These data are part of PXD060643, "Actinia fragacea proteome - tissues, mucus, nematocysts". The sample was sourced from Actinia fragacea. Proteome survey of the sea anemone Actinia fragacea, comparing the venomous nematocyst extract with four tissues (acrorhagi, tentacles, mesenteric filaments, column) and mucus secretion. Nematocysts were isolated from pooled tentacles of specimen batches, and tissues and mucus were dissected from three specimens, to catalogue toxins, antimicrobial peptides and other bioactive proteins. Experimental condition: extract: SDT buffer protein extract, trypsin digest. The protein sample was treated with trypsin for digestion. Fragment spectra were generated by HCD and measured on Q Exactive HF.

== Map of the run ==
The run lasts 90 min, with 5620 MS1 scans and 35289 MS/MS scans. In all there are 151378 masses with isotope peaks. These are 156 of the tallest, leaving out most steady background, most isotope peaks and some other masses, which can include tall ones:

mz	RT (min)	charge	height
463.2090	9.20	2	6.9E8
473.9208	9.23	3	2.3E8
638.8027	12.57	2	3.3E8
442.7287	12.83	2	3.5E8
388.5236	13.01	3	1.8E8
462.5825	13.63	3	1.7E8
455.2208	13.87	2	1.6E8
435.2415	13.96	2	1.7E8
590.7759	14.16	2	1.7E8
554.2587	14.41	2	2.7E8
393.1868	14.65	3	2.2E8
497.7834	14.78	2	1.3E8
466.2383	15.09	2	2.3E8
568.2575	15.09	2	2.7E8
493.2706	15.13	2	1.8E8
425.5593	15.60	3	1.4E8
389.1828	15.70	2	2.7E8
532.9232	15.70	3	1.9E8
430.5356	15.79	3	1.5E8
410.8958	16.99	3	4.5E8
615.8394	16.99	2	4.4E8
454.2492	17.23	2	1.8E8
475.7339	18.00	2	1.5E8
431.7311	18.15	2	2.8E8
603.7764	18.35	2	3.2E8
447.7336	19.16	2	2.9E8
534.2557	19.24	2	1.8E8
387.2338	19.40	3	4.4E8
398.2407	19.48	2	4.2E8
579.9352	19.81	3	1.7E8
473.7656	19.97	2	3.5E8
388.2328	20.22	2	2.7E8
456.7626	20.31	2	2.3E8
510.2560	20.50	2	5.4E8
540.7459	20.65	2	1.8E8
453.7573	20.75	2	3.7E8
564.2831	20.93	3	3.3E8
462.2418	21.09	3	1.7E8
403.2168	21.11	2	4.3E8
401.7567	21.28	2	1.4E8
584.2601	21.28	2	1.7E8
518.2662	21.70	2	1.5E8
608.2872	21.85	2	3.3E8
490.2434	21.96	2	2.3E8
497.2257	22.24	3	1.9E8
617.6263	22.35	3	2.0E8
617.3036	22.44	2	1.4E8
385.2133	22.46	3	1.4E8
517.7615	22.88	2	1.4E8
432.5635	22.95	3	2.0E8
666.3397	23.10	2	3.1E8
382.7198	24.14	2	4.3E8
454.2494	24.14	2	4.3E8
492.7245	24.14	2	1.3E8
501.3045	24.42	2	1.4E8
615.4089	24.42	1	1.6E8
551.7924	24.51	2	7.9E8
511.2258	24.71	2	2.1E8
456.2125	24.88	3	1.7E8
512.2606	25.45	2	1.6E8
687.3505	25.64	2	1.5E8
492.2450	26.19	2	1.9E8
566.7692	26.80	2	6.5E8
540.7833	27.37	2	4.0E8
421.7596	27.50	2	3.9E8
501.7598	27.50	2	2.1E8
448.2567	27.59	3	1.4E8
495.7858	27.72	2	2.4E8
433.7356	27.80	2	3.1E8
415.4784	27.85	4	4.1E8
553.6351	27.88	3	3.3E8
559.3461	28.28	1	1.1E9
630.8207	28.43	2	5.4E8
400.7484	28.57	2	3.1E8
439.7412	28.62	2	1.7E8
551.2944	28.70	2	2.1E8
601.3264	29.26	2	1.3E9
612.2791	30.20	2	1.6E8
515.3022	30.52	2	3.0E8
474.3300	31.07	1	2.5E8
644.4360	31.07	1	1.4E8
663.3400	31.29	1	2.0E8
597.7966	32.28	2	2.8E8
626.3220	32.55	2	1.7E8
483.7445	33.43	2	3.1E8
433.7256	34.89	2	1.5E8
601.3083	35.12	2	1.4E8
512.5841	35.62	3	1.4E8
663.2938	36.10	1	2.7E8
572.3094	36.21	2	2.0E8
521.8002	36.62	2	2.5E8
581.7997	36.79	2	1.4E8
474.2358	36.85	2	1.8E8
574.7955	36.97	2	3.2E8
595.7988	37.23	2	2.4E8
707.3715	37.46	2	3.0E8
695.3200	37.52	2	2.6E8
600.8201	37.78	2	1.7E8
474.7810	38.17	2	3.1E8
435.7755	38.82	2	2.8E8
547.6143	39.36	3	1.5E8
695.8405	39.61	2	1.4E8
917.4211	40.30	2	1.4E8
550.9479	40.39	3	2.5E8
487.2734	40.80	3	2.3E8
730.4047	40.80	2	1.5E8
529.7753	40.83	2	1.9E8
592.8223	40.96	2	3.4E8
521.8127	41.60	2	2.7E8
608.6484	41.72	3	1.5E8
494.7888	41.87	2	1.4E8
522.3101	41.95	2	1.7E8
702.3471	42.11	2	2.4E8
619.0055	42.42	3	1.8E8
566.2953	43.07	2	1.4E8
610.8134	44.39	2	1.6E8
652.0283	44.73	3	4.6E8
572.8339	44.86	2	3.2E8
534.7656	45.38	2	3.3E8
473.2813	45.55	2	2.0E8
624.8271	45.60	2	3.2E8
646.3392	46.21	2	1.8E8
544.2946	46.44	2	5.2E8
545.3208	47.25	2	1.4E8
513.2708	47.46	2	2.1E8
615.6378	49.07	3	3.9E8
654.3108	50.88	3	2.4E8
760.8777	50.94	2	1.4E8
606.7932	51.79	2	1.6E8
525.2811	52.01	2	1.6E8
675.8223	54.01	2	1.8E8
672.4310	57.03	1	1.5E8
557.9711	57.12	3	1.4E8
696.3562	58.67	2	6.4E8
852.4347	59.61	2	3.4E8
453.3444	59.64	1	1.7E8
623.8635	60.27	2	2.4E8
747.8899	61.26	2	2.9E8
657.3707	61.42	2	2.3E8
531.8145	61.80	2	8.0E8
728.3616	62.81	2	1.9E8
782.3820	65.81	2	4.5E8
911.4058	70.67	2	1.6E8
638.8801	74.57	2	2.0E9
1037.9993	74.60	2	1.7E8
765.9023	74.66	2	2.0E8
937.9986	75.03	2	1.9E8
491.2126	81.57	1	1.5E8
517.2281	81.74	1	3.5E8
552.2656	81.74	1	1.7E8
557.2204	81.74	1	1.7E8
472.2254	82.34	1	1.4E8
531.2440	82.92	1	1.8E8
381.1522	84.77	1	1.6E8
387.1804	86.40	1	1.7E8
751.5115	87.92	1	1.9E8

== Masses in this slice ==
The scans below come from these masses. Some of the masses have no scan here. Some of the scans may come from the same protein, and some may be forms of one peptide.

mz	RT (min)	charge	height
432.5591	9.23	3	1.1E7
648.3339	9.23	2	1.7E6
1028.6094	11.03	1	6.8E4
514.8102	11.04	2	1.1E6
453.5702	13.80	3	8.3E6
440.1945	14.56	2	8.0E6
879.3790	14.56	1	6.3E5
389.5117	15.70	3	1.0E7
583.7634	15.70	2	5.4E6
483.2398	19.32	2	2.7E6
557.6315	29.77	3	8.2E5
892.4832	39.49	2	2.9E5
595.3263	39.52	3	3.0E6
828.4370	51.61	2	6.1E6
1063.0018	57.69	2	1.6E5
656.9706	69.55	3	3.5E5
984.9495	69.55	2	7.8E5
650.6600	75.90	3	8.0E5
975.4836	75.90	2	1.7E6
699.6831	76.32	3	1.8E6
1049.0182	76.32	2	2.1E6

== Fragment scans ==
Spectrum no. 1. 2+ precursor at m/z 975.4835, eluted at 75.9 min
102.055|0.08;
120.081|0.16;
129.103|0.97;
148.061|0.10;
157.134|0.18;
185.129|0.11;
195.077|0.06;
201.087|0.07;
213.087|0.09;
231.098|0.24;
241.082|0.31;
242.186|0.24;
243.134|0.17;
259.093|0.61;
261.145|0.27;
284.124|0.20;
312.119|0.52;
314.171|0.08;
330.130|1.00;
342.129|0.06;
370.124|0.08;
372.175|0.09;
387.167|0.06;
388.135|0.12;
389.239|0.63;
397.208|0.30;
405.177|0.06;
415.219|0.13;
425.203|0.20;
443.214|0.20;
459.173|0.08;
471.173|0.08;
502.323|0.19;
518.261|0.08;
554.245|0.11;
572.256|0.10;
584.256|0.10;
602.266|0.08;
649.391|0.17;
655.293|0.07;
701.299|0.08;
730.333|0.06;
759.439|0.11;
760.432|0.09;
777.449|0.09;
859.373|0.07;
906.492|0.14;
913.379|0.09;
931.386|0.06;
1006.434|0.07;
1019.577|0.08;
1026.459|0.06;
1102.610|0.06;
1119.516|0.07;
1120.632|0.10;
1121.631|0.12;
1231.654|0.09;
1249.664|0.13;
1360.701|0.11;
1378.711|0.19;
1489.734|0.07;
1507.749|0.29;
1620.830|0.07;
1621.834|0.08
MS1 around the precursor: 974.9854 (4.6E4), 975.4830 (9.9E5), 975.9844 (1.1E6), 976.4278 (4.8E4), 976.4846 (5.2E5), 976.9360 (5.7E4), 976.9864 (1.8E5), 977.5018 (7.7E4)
Fragment annotation: y1 +E 148.061, y2 +L 261.145, y3 +K 389.239, y4 +L 502.323, y5 +F 649.391, y6 +Q 777.449, y7 +E 906.492, y8 +L 1019.577, y9 +T 1120.632, y10 +E 1249.664, y11 +E 1378.711, y12 +E 1507.749, y13 +I 1620.830, b2 +EE 259.093, b3 +A 330.130, b4 +I 443.214, b5 +E 572.256, b6 +E 701.299, b8 +ET 931.386, y2-H2O 243.134, y6-H2O 759.439, y9-H2O 1102.610, y10-H2O 1231.654, y11-H2O 1360.701, y12-H2O 1489.734, b2-H2O 241.082, b3-H2O 312.119, b4-H2O 425.203, b5-H2O 554.245, b8-H2O 913.379, b9-H2O 1026.459, a1 102.055, a2 231.098, a4 415.219, int. AI-CO 157.134, int. AI 185.129, int. EA 201.087, int. LK 242.186, int. EAI 314.171, int. EEE-H2O 370.124, int. IEE 372.175, int. EQF-H2O 387.167, int. EEE 388.135, int. EQF 405.177, int. LEQF 518.261, F immonium 120.081, y9 13C 1121.631, y13 13C 1621.834
Best match: EEAIEEETLEQFLKLE
Match probability: 0.99

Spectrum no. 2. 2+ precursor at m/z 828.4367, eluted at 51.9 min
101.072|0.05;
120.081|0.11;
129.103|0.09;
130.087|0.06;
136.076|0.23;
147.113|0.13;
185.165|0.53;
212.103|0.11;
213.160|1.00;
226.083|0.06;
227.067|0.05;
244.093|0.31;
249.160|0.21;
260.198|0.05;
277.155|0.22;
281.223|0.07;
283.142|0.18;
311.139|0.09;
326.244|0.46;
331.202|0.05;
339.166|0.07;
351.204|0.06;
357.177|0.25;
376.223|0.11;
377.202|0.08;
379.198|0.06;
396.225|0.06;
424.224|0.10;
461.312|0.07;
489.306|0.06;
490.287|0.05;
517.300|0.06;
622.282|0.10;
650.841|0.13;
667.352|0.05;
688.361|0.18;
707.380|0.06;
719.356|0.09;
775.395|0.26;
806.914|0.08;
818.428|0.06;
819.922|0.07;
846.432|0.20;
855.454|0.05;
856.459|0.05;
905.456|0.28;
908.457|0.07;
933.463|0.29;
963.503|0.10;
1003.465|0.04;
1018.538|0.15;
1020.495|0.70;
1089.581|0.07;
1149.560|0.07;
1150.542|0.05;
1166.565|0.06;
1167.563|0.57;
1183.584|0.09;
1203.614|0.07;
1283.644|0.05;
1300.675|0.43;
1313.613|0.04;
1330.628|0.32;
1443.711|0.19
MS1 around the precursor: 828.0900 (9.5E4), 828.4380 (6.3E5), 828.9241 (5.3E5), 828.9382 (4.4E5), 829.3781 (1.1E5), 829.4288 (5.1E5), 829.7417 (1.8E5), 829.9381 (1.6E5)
Fragment annotation: y1 +K 147.113, y2 +I 260.198, y4 +QE 517.300, y6 +GN 688.361, y7 +S 775.395, y8 +A 846.432, y9 +S 933.463, y10 +S 1020.495, y11 +F 1167.563, y12 +Y 1330.628, y13 +L 1443.711, b2 +IV 213.160, b3 +L 326.244, b4 +Y 489.306, y1-H2O 129.103, y1-NH3 130.087, y7-H2O++ 379.198, y10-NH3 1003.465, y11-H2O 1149.560, y11-NH3 1150.542, y12-NH3 1313.613, a2 185.165, a4 461.312, prec-NH3++ 819.922, int. LY-CO 249.160, int. LY 277.155, int. YF-CO 283.142, int. YF 311.139, int. VLY 376.223, int. LYF 424.224, Q immonium 101.072, F immonium 120.081, Y immonium 136.076
Best match: IVLYFSSASGNQEIK
Match probability: 0.99
Probably mixed in: QDLPNALSVNDITEK (2+), giving b2 244.093, b3 357.177, y3 377.202, y4 490.287, y6 719.356, y7 818.428, y8 905.456, y9 1018.538, y10 1089.581, y12 1300.675

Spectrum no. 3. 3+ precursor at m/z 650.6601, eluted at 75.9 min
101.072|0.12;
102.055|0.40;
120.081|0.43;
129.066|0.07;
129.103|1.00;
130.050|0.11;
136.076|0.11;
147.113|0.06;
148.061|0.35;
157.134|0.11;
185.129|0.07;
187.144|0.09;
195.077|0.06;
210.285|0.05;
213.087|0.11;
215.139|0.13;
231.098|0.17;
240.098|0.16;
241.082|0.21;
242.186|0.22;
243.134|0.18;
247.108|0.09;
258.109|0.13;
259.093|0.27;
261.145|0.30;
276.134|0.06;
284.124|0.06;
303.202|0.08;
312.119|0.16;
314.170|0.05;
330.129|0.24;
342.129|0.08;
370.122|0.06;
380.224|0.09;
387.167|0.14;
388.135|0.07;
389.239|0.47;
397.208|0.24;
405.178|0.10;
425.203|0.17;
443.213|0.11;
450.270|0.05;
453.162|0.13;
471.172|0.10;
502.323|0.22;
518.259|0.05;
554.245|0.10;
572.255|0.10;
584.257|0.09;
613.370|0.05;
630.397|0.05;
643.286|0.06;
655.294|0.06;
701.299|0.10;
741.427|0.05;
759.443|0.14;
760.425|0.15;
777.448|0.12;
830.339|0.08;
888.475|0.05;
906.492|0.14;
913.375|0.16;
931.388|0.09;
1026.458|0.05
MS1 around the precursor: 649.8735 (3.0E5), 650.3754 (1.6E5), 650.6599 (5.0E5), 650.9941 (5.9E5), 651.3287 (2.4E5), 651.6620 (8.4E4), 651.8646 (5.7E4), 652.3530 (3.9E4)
Same neutral mass as scan 1, in a different charge state and at about the same time. Shared peaks include scan 1's b6, b8, y1, y2, y3, y4, y6 and y7.
Fragment annotation: y1 +E 148.061, y2 +L 261.145, y3 +K 389.239, y4 +L 502.323, y6 +QF 777.448, y7 +E 906.492, b2 +EE 259.093, b3 +A 330.129, b4 +I 443.213, b5 +E 572.255, b6 +E 701.299, b7 +E 830.339, b8 +T 931.388, y1-H2O 130.050, y2-H2O 243.134, y6-H2O 759.443, y6-NH3 760.425, y6-H2O++ 380.224, y7-H2O 888.475, b2-H2O 241.082, b3-H2O 312.119, b4-H2O 425.203, b5-H2O 554.245, b8-H2O 913.375, b9-H2O 1026.458, a1 102.055, a2 231.098, int. AI-CO 157.134, int. AI 185.129, int. TL-CO 187.144, int. TL 215.139, int. EQ-H2O 240.098, int. LK 242.186, int. EQ 258.109, int. QF 276.134, int. EAI 314.170, int. EEE-H2O 370.122, int. EQF-H2O 387.167, int. EEE 388.135, int. EQF 405.178, int. LEQF 518.259, Q immonium 101.072, F immonium 120.081
Best match: EEAIEEETLEQFLKLE
Match probability: 0.99

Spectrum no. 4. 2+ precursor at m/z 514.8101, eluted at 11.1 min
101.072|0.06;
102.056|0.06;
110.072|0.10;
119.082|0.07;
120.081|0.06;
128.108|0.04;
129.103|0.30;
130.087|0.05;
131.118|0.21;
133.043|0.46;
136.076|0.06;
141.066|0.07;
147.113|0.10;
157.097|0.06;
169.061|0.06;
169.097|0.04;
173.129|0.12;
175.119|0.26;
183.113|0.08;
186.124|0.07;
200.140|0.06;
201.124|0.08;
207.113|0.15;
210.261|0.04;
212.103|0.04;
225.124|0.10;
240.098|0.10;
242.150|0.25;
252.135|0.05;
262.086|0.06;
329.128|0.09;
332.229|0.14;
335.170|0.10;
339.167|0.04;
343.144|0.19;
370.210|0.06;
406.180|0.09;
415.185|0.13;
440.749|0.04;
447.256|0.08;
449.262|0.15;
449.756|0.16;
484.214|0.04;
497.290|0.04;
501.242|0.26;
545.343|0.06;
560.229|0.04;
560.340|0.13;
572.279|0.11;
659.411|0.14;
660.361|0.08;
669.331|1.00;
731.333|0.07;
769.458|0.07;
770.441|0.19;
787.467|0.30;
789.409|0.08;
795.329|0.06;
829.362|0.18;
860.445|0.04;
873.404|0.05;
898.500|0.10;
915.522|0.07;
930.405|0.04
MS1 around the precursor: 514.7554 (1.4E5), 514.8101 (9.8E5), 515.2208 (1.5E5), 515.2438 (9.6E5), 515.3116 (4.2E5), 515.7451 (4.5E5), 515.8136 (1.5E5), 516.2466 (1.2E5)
Fragment annotation: y1 +K 147.113, y3 +GK 332.229, y4 +D 447.256, y5 +L 560.340, y6 +V 659.411, y7 +Q 787.467, y8 +Q 915.522, b2 +IQ 242.150, b3 +Q 370.210, y1-H2O 129.103, y1-NH3 130.087, y7-H2O 769.458, y7-NH3 770.441, y8-NH3 898.500, y8-H2O++ 449.262, y8-NH3++ 449.756, b2-NH3 225.124, Q immonium 101.072
Best match: IQQVLDGKK
Match probability: 0.99

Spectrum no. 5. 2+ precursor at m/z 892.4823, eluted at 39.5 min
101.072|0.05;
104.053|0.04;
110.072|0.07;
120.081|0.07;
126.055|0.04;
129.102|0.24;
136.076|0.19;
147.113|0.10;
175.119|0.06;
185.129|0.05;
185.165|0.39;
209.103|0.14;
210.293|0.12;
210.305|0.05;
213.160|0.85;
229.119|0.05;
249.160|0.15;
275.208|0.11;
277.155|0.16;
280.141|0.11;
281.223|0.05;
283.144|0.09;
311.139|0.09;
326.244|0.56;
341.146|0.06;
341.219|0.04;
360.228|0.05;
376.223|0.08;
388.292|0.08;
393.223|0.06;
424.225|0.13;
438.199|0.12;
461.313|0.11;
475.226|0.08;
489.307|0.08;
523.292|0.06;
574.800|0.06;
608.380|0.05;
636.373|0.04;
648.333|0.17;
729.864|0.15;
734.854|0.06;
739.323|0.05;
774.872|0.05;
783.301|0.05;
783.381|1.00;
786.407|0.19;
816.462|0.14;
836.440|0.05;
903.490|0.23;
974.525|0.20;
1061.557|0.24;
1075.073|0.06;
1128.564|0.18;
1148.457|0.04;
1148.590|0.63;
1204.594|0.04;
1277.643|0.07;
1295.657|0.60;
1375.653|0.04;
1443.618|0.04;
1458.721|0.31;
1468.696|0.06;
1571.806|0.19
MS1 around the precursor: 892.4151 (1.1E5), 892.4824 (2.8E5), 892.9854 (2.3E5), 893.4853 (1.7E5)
Compared with scan 2, the neutral mass is about 128.09 Da heavier. Recurring here: that scan's b2, b3, b4 and y1. Shifted by that mass: scan 2's y2 to 388.292 (y3 here), y6 to 816.462 (y7 here), y7 to 903.490 (y8 here), y8 to 974.525 (y9 here), y9 to 1061.557 (y10 here).
Fragment annotation: y1 +K 147.113, y2 +K 275.208, y3 +I 388.292, y7 816.462, y8 +S 903.490, y9 +A 974.525, y10 +S 1061.557, y11 +S 1148.590, y11++ 574.800, y12 +F 1295.657, y12++ 648.333, y13 +Y 1458.721, y13++ 729.864, y14 +L 1571.806, y14++ 786.407, b2 +IV 213.160, b3 +L 326.244, b4 +Y 489.307, b5 +F 636.373, y1-H2O 129.102, y12-H2O 1277.643, a2 185.165, a4 461.313, a5 608.380, int. LY-CO 249.160, int. LY 277.155, int. YF-CO 283.144, int. YF 311.139, int. VLY 376.223, int. LYF 424.225, int. VLYF 523.292, Q immonium 101.072, F immonium 120.081, Y immonium 136.076
Best match: IVLYFSSASGNQEIKK
Match probability: 0.99

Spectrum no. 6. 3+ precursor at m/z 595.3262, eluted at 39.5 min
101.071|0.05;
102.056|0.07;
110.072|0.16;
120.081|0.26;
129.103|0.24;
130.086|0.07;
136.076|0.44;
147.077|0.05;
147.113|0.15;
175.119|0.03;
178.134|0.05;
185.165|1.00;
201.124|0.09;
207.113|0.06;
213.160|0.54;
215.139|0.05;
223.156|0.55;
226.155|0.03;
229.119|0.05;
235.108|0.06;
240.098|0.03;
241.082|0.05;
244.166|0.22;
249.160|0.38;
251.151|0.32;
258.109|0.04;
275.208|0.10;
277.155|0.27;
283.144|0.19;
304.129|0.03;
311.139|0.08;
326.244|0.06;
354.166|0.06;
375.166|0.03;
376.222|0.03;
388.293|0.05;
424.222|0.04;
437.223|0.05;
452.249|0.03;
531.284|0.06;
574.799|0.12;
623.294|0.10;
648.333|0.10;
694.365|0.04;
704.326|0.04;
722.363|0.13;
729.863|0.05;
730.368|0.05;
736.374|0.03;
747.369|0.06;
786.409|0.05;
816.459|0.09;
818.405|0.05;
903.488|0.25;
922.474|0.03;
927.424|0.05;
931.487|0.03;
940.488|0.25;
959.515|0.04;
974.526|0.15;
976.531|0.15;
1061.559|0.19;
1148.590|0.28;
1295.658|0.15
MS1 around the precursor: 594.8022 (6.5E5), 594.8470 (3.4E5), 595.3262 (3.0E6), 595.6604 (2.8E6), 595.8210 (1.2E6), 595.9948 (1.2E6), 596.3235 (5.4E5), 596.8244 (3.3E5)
Same neutral mass as scan 5, in a different charge state and at about the same time. Shared peaks include that scan's y9, y10, y11, y11++, y12, y12++, y13++ and y14++.
Fragment annotation: y1 +K 147.113, y2 +K 275.208, y3 +I 388.293, y7 816.459, y8 +S 903.488, y8++ 452.249, y9 +A 974.526, y10 +S 1061.559, y10++ 531.284, y11 +S 1148.590, y11++ 574.799, y12 +F 1295.658, y12++ 648.333, y13++ +Y 729.863, y14++ +L 786.409, b2 +IV 213.160, b3 +L 326.244, y1-H2O 129.103, y1-NH3 130.086, a2 185.165, int. FS-CO 207.113, int. FS 235.108, int. QE-H2O 240.098, int. LY-CO 249.160, int. QE 258.109, int. LY 277.155, int. YF-CO 283.144, int. YF 311.139, int. VLY 376.222, int. LYF 424.222, Q immonium 101.071, E immonium 102.056, F immonium 120.081, Y immonium 136.076, y13++ 13C 730.368
Best match: IVLYFSSASGNQEIKK
Match probability: 0.99

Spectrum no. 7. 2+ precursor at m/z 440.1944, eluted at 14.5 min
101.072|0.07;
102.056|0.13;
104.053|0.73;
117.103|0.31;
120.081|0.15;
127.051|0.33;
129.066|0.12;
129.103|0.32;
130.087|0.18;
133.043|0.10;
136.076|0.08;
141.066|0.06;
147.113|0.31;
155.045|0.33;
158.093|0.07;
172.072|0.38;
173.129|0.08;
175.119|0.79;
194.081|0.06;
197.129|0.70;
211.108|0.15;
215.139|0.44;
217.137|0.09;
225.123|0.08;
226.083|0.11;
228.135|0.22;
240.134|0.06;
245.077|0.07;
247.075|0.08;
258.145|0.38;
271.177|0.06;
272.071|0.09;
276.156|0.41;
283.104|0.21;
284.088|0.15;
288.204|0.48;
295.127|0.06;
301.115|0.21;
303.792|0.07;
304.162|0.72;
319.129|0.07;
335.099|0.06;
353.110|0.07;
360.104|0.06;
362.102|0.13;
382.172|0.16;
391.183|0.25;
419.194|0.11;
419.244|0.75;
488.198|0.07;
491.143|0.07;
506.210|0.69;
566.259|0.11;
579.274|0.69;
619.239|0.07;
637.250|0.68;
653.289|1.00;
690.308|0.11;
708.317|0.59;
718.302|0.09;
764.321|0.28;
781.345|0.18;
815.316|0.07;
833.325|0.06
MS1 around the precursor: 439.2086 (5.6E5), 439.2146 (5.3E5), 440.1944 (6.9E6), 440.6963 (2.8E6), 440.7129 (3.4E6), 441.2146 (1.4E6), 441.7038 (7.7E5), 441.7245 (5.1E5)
Fragment annotation: y1 +K 147.113, y2 +E 276.156, y3 +D 391.183, y4 +D 506.210, y5 +M 637.250, y5++ 319.129, y1-H2O 129.103, y1-NH3 130.087, y2-H2O 258.145, y4-H2O 488.198, y5-H2O 619.239, b2-H2O 225.123, a1 102.056, a2 215.139, int. DDE 360.104, int. MDD 362.102, int. MDDE 491.143, M immonium 104.053
Best match: ELMDDEK
Match probability: 0.99

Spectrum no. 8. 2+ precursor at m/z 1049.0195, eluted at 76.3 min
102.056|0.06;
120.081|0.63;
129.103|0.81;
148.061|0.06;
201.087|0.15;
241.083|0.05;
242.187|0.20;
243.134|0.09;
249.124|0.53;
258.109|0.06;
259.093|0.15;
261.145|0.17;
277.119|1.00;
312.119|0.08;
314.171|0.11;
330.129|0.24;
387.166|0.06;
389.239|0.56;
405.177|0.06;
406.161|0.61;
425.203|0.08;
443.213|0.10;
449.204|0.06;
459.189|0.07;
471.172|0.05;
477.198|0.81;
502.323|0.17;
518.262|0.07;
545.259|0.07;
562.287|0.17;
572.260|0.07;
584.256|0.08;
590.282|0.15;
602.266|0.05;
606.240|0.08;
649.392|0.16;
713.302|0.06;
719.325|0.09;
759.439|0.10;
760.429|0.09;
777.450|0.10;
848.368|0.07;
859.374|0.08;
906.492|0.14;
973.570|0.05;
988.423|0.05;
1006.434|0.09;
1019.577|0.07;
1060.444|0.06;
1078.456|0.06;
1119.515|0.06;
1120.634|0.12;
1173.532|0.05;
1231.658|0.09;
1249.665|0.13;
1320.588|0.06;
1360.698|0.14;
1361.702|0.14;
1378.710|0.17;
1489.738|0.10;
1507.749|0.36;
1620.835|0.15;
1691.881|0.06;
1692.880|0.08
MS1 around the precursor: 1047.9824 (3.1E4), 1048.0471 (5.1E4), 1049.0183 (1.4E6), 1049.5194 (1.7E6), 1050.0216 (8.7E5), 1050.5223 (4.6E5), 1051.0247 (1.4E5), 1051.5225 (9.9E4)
Against scan 3, the neutral mass is about 147.07 Da heavier. The peaks in common include scan 3's y1, y2, y3, y4, y6 and y7. Shifted by that mass: that scan's b2 to 406.161 (b3 here), b3 to 477.198 (b4 here), b4 to 590.282 (b5 here), b5 to 719.325 (b6 here), b6 to 848.368 (b7 here).
Fragment annotation: y1 +E 148.061, y2 +L 261.145, y3 +K 389.239, y4 +L 502.323, y5 +F 649.392, y6 +Q 777.450, y7 +E 906.492, y8 +L 1019.577, y9 +T 1120.634, y10 +E 1249.665, y11 +E 1378.710, y12 +E 1507.749, y13 +I 1620.835, y14 +A 1691.881, b2 +FE 277.119, b3 +E 406.161, b4 +A 477.198, b5 +I 590.282, b6 +E 719.325, b7 +E 848.368, b9 +ET 1078.456, b11 +LE 1320.588, y2-H2O 243.134, y6-H2O 759.439, y6-NH3 760.429, y10-H2O 1231.658, y11-H2O 1360.698, y12-H2O 1489.738, b4-H2O 459.189, b9-H2O 1060.444, b10-H2O 1173.532, a2 249.124, a4 449.204, a5 562.287, int. EA 201.087, int. EE-H2O 241.083, int. LK 242.187, int. EQ 258.109, int. EE 259.093, int. EEA-H2O 312.119, int. EAI 314.171, int. EEA 330.129, int. EQF-H2O 387.166, int. EQF 405.177, int. EEAI 443.213, int. LEQF 518.262, E immonium 102.056, F immonium 120.081, y11-H2O 13C 1361.702, y14 13C 1692.880
Best match: FEEAIEEETLEQFLKLE
Match probability: 0.99

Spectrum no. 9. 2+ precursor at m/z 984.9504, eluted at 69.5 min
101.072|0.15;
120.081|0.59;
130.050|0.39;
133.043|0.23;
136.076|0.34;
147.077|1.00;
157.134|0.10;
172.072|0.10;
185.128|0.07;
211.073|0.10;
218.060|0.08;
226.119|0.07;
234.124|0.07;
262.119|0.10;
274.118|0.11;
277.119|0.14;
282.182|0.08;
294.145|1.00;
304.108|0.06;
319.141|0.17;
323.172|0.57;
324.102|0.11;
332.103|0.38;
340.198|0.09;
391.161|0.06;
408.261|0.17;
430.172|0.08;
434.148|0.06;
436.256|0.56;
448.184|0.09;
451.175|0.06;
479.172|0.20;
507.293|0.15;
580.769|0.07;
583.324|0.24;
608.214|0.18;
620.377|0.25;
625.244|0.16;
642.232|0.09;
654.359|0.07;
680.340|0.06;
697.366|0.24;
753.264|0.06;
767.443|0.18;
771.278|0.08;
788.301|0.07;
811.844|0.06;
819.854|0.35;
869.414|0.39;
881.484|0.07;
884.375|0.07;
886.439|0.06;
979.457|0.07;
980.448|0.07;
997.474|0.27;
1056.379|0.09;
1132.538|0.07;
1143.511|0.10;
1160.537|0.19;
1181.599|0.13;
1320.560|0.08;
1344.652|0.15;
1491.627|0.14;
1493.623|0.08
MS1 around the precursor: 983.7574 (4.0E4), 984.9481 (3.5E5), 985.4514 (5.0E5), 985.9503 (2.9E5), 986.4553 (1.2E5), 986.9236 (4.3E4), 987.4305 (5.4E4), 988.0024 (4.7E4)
Fragment annotation: y1 +Q 147.077, y2 +F 294.145, y5 +C[Carbamidomethyl]GN 625.244, y6 +Y 788.301, b2 +AL 185.128, b3 +P 282.182, b5 +PQ 507.293, b6 +I 620.377, b7 +F 767.443, b8 +N 881.484, b11 +GDQ 1181.599, b12 +Y 1344.652, y1-NH3 130.050, y2-NH3 277.119, y3-NH3 391.161, y4-NH3 448.184, y5-NH3 608.214, y6-NH3 771.278, a2 157.134, int. NG 172.072, int. C[Carbamidomethyl]G 218.060, int. PQ 226.119, int. FN-CO 234.124, int. FN 262.119, int. FNG 319.141, int. PPQ 323.172, int. YC[Carbamidomethyl] 324.102, int. C[Carbamidomethyl]GN 332.103, int. LPPQ 436.256, int. C[Carbamidomethyl]GNF 479.172, int. PPQIF 583.324, int. PPQIFN 697.366, Q immonium 101.072, F immonium 120.081, C(cam) immonium 133.043, Y immonium 136.076
Best match: ALPPQIFNGDQYC[Carbamidomethyl]GNFQ
Match probability: 0.99

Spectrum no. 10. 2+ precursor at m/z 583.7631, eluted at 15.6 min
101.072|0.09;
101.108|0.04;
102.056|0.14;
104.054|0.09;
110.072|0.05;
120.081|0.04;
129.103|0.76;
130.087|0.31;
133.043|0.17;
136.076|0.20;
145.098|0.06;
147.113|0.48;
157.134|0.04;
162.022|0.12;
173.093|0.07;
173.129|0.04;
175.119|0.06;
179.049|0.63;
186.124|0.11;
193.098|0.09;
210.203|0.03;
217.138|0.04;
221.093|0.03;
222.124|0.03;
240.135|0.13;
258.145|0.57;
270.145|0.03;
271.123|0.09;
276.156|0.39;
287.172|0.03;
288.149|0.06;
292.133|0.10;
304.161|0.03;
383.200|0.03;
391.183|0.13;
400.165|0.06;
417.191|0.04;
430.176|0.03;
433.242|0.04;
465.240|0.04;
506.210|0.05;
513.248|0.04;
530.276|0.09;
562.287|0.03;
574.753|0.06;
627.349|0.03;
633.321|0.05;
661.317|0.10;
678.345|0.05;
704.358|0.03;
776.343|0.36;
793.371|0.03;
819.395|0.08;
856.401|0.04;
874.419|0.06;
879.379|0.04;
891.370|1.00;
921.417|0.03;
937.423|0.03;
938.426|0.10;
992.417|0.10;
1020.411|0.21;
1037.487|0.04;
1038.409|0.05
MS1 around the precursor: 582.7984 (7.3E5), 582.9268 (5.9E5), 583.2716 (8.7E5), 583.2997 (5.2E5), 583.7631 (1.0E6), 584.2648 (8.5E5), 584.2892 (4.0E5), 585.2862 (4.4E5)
Against scan 7, the neutral mass is about 287.14 Da heavier. The peaks in common include that scan's y1, y2, y3 and y4.
Fragment annotation: y1 +K 147.113, y2 +E 276.156, y3 +D 391.183, y4 +D 506.210, y7 +ELM 879.379, b2 +MR 288.149, b3 +E 417.191, b4 +L 530.276, b5 +M 661.317, b6 +D 776.343, b7 +D 891.370, b8 +E 1020.411, y1-H2O 129.103, y1-NH3 130.087, y2-H2O 258.145, b2-NH3 271.123, b3-NH3 400.165, b4-NH3 513.248, a5 633.321, a8 992.417, prec-H2O++ 574.753, K immonium 101.108, E immonium 102.056, M immonium 104.054
Best match: MRELMDDEK
Match probability: 0.99

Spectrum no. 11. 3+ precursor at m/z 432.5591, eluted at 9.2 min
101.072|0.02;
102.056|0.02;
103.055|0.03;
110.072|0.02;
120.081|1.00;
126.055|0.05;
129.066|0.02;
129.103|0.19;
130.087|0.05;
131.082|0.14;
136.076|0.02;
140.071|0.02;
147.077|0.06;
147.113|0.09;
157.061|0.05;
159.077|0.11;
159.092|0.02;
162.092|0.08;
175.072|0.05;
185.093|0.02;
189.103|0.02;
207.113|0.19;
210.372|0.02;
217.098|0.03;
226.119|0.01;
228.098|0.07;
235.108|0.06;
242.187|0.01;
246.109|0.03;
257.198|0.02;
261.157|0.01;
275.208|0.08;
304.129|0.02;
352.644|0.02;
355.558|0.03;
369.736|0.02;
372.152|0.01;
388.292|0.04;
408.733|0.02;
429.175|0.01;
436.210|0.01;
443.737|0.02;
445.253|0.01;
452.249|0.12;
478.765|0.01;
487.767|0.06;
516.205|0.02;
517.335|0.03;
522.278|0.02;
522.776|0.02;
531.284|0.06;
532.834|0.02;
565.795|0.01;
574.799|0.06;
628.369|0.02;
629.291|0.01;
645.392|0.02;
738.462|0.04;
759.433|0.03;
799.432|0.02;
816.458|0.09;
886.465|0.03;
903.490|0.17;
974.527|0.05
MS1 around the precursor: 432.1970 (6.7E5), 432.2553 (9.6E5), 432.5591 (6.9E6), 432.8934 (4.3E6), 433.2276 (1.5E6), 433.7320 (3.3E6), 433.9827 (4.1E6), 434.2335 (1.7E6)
Compared with scan 5, the neutral mass is about 488.29 Da lighter. Recurring here: that scan's y1, y2, y3, y7, y8, y9 and y11++.
Fragment annotation: y1 +K 147.113, y2 +K 275.208, y3 +I 388.292, y4 +E 517.335, y5 +Q 645.392, y6 +N 759.433, y7 +G 816.458, y7++ 408.733, y8 +S 903.490, y8++ 452.249, y9 +A 974.527, y9++ 487.767, y10++ +S 531.284, y11++ +S 574.799, b2 +FS 235.108, y1-H2O 129.103, y1-NH3 130.087, y2-H2O 257.198, y5-NH3 628.369, y7-NH3 799.432, y8-NH3 886.465, y8-NH3++ 443.737, y9-H2O++ 478.765, y10-H2O++ 522.278, y11-H2O++ 565.795, b2-H2O 217.098, b3-H2O 304.129, a2 207.113, int. SA-CO 131.082, int. SS-CO 147.077, int. SS-H2O 157.061, int. SA 159.077, int. SS 175.072, int. SSA-H2O 228.098, int. IK 242.187, int. SSA 246.109, int. NQE 372.152, int. GNQE 429.175, Q immonium 101.072, E immonium 102.056, F immonium 120.081, y10-H2O++ 13C 522.776
Best match: FSSASGNQEIKK
Match probability: 0.99

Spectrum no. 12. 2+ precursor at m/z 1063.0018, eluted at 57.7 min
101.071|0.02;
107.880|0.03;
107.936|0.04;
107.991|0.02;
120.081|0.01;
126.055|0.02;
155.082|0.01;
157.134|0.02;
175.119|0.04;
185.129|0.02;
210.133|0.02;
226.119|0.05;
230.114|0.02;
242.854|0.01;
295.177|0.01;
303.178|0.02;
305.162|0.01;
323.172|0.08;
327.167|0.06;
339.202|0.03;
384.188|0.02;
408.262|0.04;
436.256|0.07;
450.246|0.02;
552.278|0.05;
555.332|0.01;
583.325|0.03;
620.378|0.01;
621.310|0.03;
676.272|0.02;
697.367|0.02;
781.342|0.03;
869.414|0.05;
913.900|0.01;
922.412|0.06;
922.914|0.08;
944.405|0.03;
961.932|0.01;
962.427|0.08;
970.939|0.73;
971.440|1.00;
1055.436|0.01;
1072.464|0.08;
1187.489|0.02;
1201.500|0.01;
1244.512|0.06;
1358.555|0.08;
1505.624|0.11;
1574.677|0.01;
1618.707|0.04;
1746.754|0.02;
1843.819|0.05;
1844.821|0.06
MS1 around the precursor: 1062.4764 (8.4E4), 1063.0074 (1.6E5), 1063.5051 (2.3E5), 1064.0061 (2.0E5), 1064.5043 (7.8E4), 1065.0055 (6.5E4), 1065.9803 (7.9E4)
Relative to scan 9, this peptide measures about 156.10 Da heavier. Shared peaks include scan 9's b2 and b6. Shifted by that mass: that scan's y1 to 303.178 (y2 here), y2 to 450.246 (y3 here), y5 to 781.342 (y6 here), y6 to 944.405 (y7 here).
Fragment annotation: y1 +R 175.119, y2 +Q 303.178, y3 +F 450.246, y5 +GN 621.310, y6 +C[Carbamidomethyl] 781.342, y7 +Y 944.405, y8 +Q 1072.464, y9 +D 1187.489, y10 +G 1244.512, y11 +N 1358.555, y12 +F 1505.624, y13 +I 1618.707, y14 +Q 1746.754, y15 +P 1843.819, y15++ 922.412, y16++ +P 970.939, b2 +AL 185.129, b6 620.378, y8-NH3 1055.436, y15-NH3++ 913.900, y16-H2O++ 961.932, y16-NH3++ 962.427, a2 157.134, int. PQ 226.119, int. PPQ 323.172, int. PQI 339.202, int. LPPQ 436.256, int. PPQIF 583.325, int. PPQIFN 697.367, Q immonium 101.071, F immonium 120.081, y15++ 13C 922.914, y16++ 13C 971.440, y15 13C 1844.821
Best match: ALPPQIFNGDQYC[Carbamidomethyl]GNFQR
Match probability: 0.99

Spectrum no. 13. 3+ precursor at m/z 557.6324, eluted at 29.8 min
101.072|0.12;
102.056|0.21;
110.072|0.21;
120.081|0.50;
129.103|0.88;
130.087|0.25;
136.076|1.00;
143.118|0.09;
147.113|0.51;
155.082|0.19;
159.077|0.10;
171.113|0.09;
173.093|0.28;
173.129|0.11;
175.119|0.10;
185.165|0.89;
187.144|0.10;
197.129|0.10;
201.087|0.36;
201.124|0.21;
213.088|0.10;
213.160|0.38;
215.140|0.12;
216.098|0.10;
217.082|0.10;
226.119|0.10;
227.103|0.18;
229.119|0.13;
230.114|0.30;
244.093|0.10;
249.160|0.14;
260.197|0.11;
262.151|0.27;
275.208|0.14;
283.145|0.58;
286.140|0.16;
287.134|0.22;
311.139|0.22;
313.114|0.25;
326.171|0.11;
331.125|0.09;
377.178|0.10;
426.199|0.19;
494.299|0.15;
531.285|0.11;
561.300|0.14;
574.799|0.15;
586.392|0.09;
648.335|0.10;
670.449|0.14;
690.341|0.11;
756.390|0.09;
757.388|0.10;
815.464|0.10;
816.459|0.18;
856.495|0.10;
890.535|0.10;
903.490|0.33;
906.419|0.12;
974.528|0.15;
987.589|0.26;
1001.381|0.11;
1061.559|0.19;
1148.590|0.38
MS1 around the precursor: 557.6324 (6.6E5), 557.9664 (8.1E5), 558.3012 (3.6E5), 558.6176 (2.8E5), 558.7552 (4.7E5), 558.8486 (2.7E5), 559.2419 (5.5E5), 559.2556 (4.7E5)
Against scan 5, the neutral mass is about 113.07 Da lighter. Shared peaks include that scan's y2, y7, y8, y9, y10, y11, y11++ and y12++.
Fragment annotation: y1 +K 147.113, y2 +K 275.208, y7 816.459, y8 +S 903.490, y9 +A 974.528, y10 +S 1061.559, y10++ 531.285, y11 +S 1148.590, y11++ 574.799, y12++ +F 648.335, b2 +VL 213.160, y1-H2O 129.103, y1-NH3 130.087, a2 185.165, int. ASG 216.098, Q immonium 101.072, E immonium 102.056, F immonium 120.081, Y immonium 136.076
Best match: VLYFSSASGNQEIKK
Match probability: 0.99

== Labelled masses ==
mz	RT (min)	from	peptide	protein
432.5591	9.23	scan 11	FSSASGNQEIKK	SH3 domain-binding glutamic acid-rich-like protein (A0A6P8INB4)
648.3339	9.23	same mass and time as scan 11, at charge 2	FSSASGNQEIKK	SH3 domain-binding glutamic acid-rich-like protein (A0A6P8INB4)
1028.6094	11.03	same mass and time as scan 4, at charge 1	IQQVLDGKK	SH3 domain-binding glutamic acid-rich-like protein (A0A6P8INB4)
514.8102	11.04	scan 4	IQQVLDGKK	SH3 domain-binding glutamic acid-rich-like protein (A0A6P8INB4)
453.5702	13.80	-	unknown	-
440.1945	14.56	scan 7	ELMDDEK	SH3 domain-binding glutamic acid-rich-like protein (A0A6P8INB4)
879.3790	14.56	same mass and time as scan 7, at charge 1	ELMDDEK	SH3 domain-binding glutamic acid-rich-like protein (A0A6P8INB4)
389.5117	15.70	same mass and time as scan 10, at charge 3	MRELMDDEK	SH3 domain-binding glutamic acid-rich-like protein (A0A6P8INB4)
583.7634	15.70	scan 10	MRELMDDEK	SH3 domain-binding glutamic acid-rich-like protein (A0A6P8INB4)
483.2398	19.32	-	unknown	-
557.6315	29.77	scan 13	VLYFSSASGNQEIKK	SH3 domain-binding glutamic acid-rich-like protein (A0A6P8INB4)
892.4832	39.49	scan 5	IVLYFSSASGNQEIKK	SH3 domain-binding glutamic acid-rich-like protein (A0A6P8INB4)
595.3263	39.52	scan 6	IVLYFSSASGNQEIKK	SH3 domain-binding glutamic acid-rich-like protein (A0A6P8INB4)
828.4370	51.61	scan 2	IVLYFSSASGNQEIK	SH3 domain-binding glutamic acid-rich-like protein (A0A6P8INB4)
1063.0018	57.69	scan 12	ALPPQIFNGDQYC[Carbamidomethyl]GNFQR	SH3 domain-binding glutamic acid-rich-like protein (A0A6P8INB4)
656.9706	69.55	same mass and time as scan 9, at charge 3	ALPPQIFNGDQYC[Carbamidomethyl]GNFQ	SH3 domain-binding glutamic acid-rich-like protein (A0A6P8INB4)
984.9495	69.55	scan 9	ALPPQIFNGDQYC[Carbamidomethyl]GNFQ	SH3 domain-binding glutamic acid-rich-like protein (A0A6P8INB4)
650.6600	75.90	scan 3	EEAIEEETLEQFLKLE	SH3 domain-binding glutamic acid-rich-like protein (A0A6P8INB4)
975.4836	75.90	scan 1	EEAIEEETLEQFLKLE	SH3 domain-binding glutamic acid-rich-like protein (A0A6P8INB4)
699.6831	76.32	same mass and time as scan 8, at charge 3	FEEAIEEETLEQFLKLE	SH3 domain-binding glutamic acid-rich-like protein (A0A6P8INB4)
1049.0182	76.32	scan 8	FEEAIEEETLEQFLKLE	SH3 domain-binding glutamic acid-rich-like protein (A0A6P8INB4)

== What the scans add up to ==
- Scans 1, 2, 3, 4, 5, 6, 7, 8, 9, 10, 11, 12 and 13: 11 peptides of SH3 domain-binding glutamic acid-rich-like protein (LOC116303176, A0A6P8INB4, Actinia tenebrosa). These scans cover residues 5-20, 25-33 and 51-94 of its 94 residues.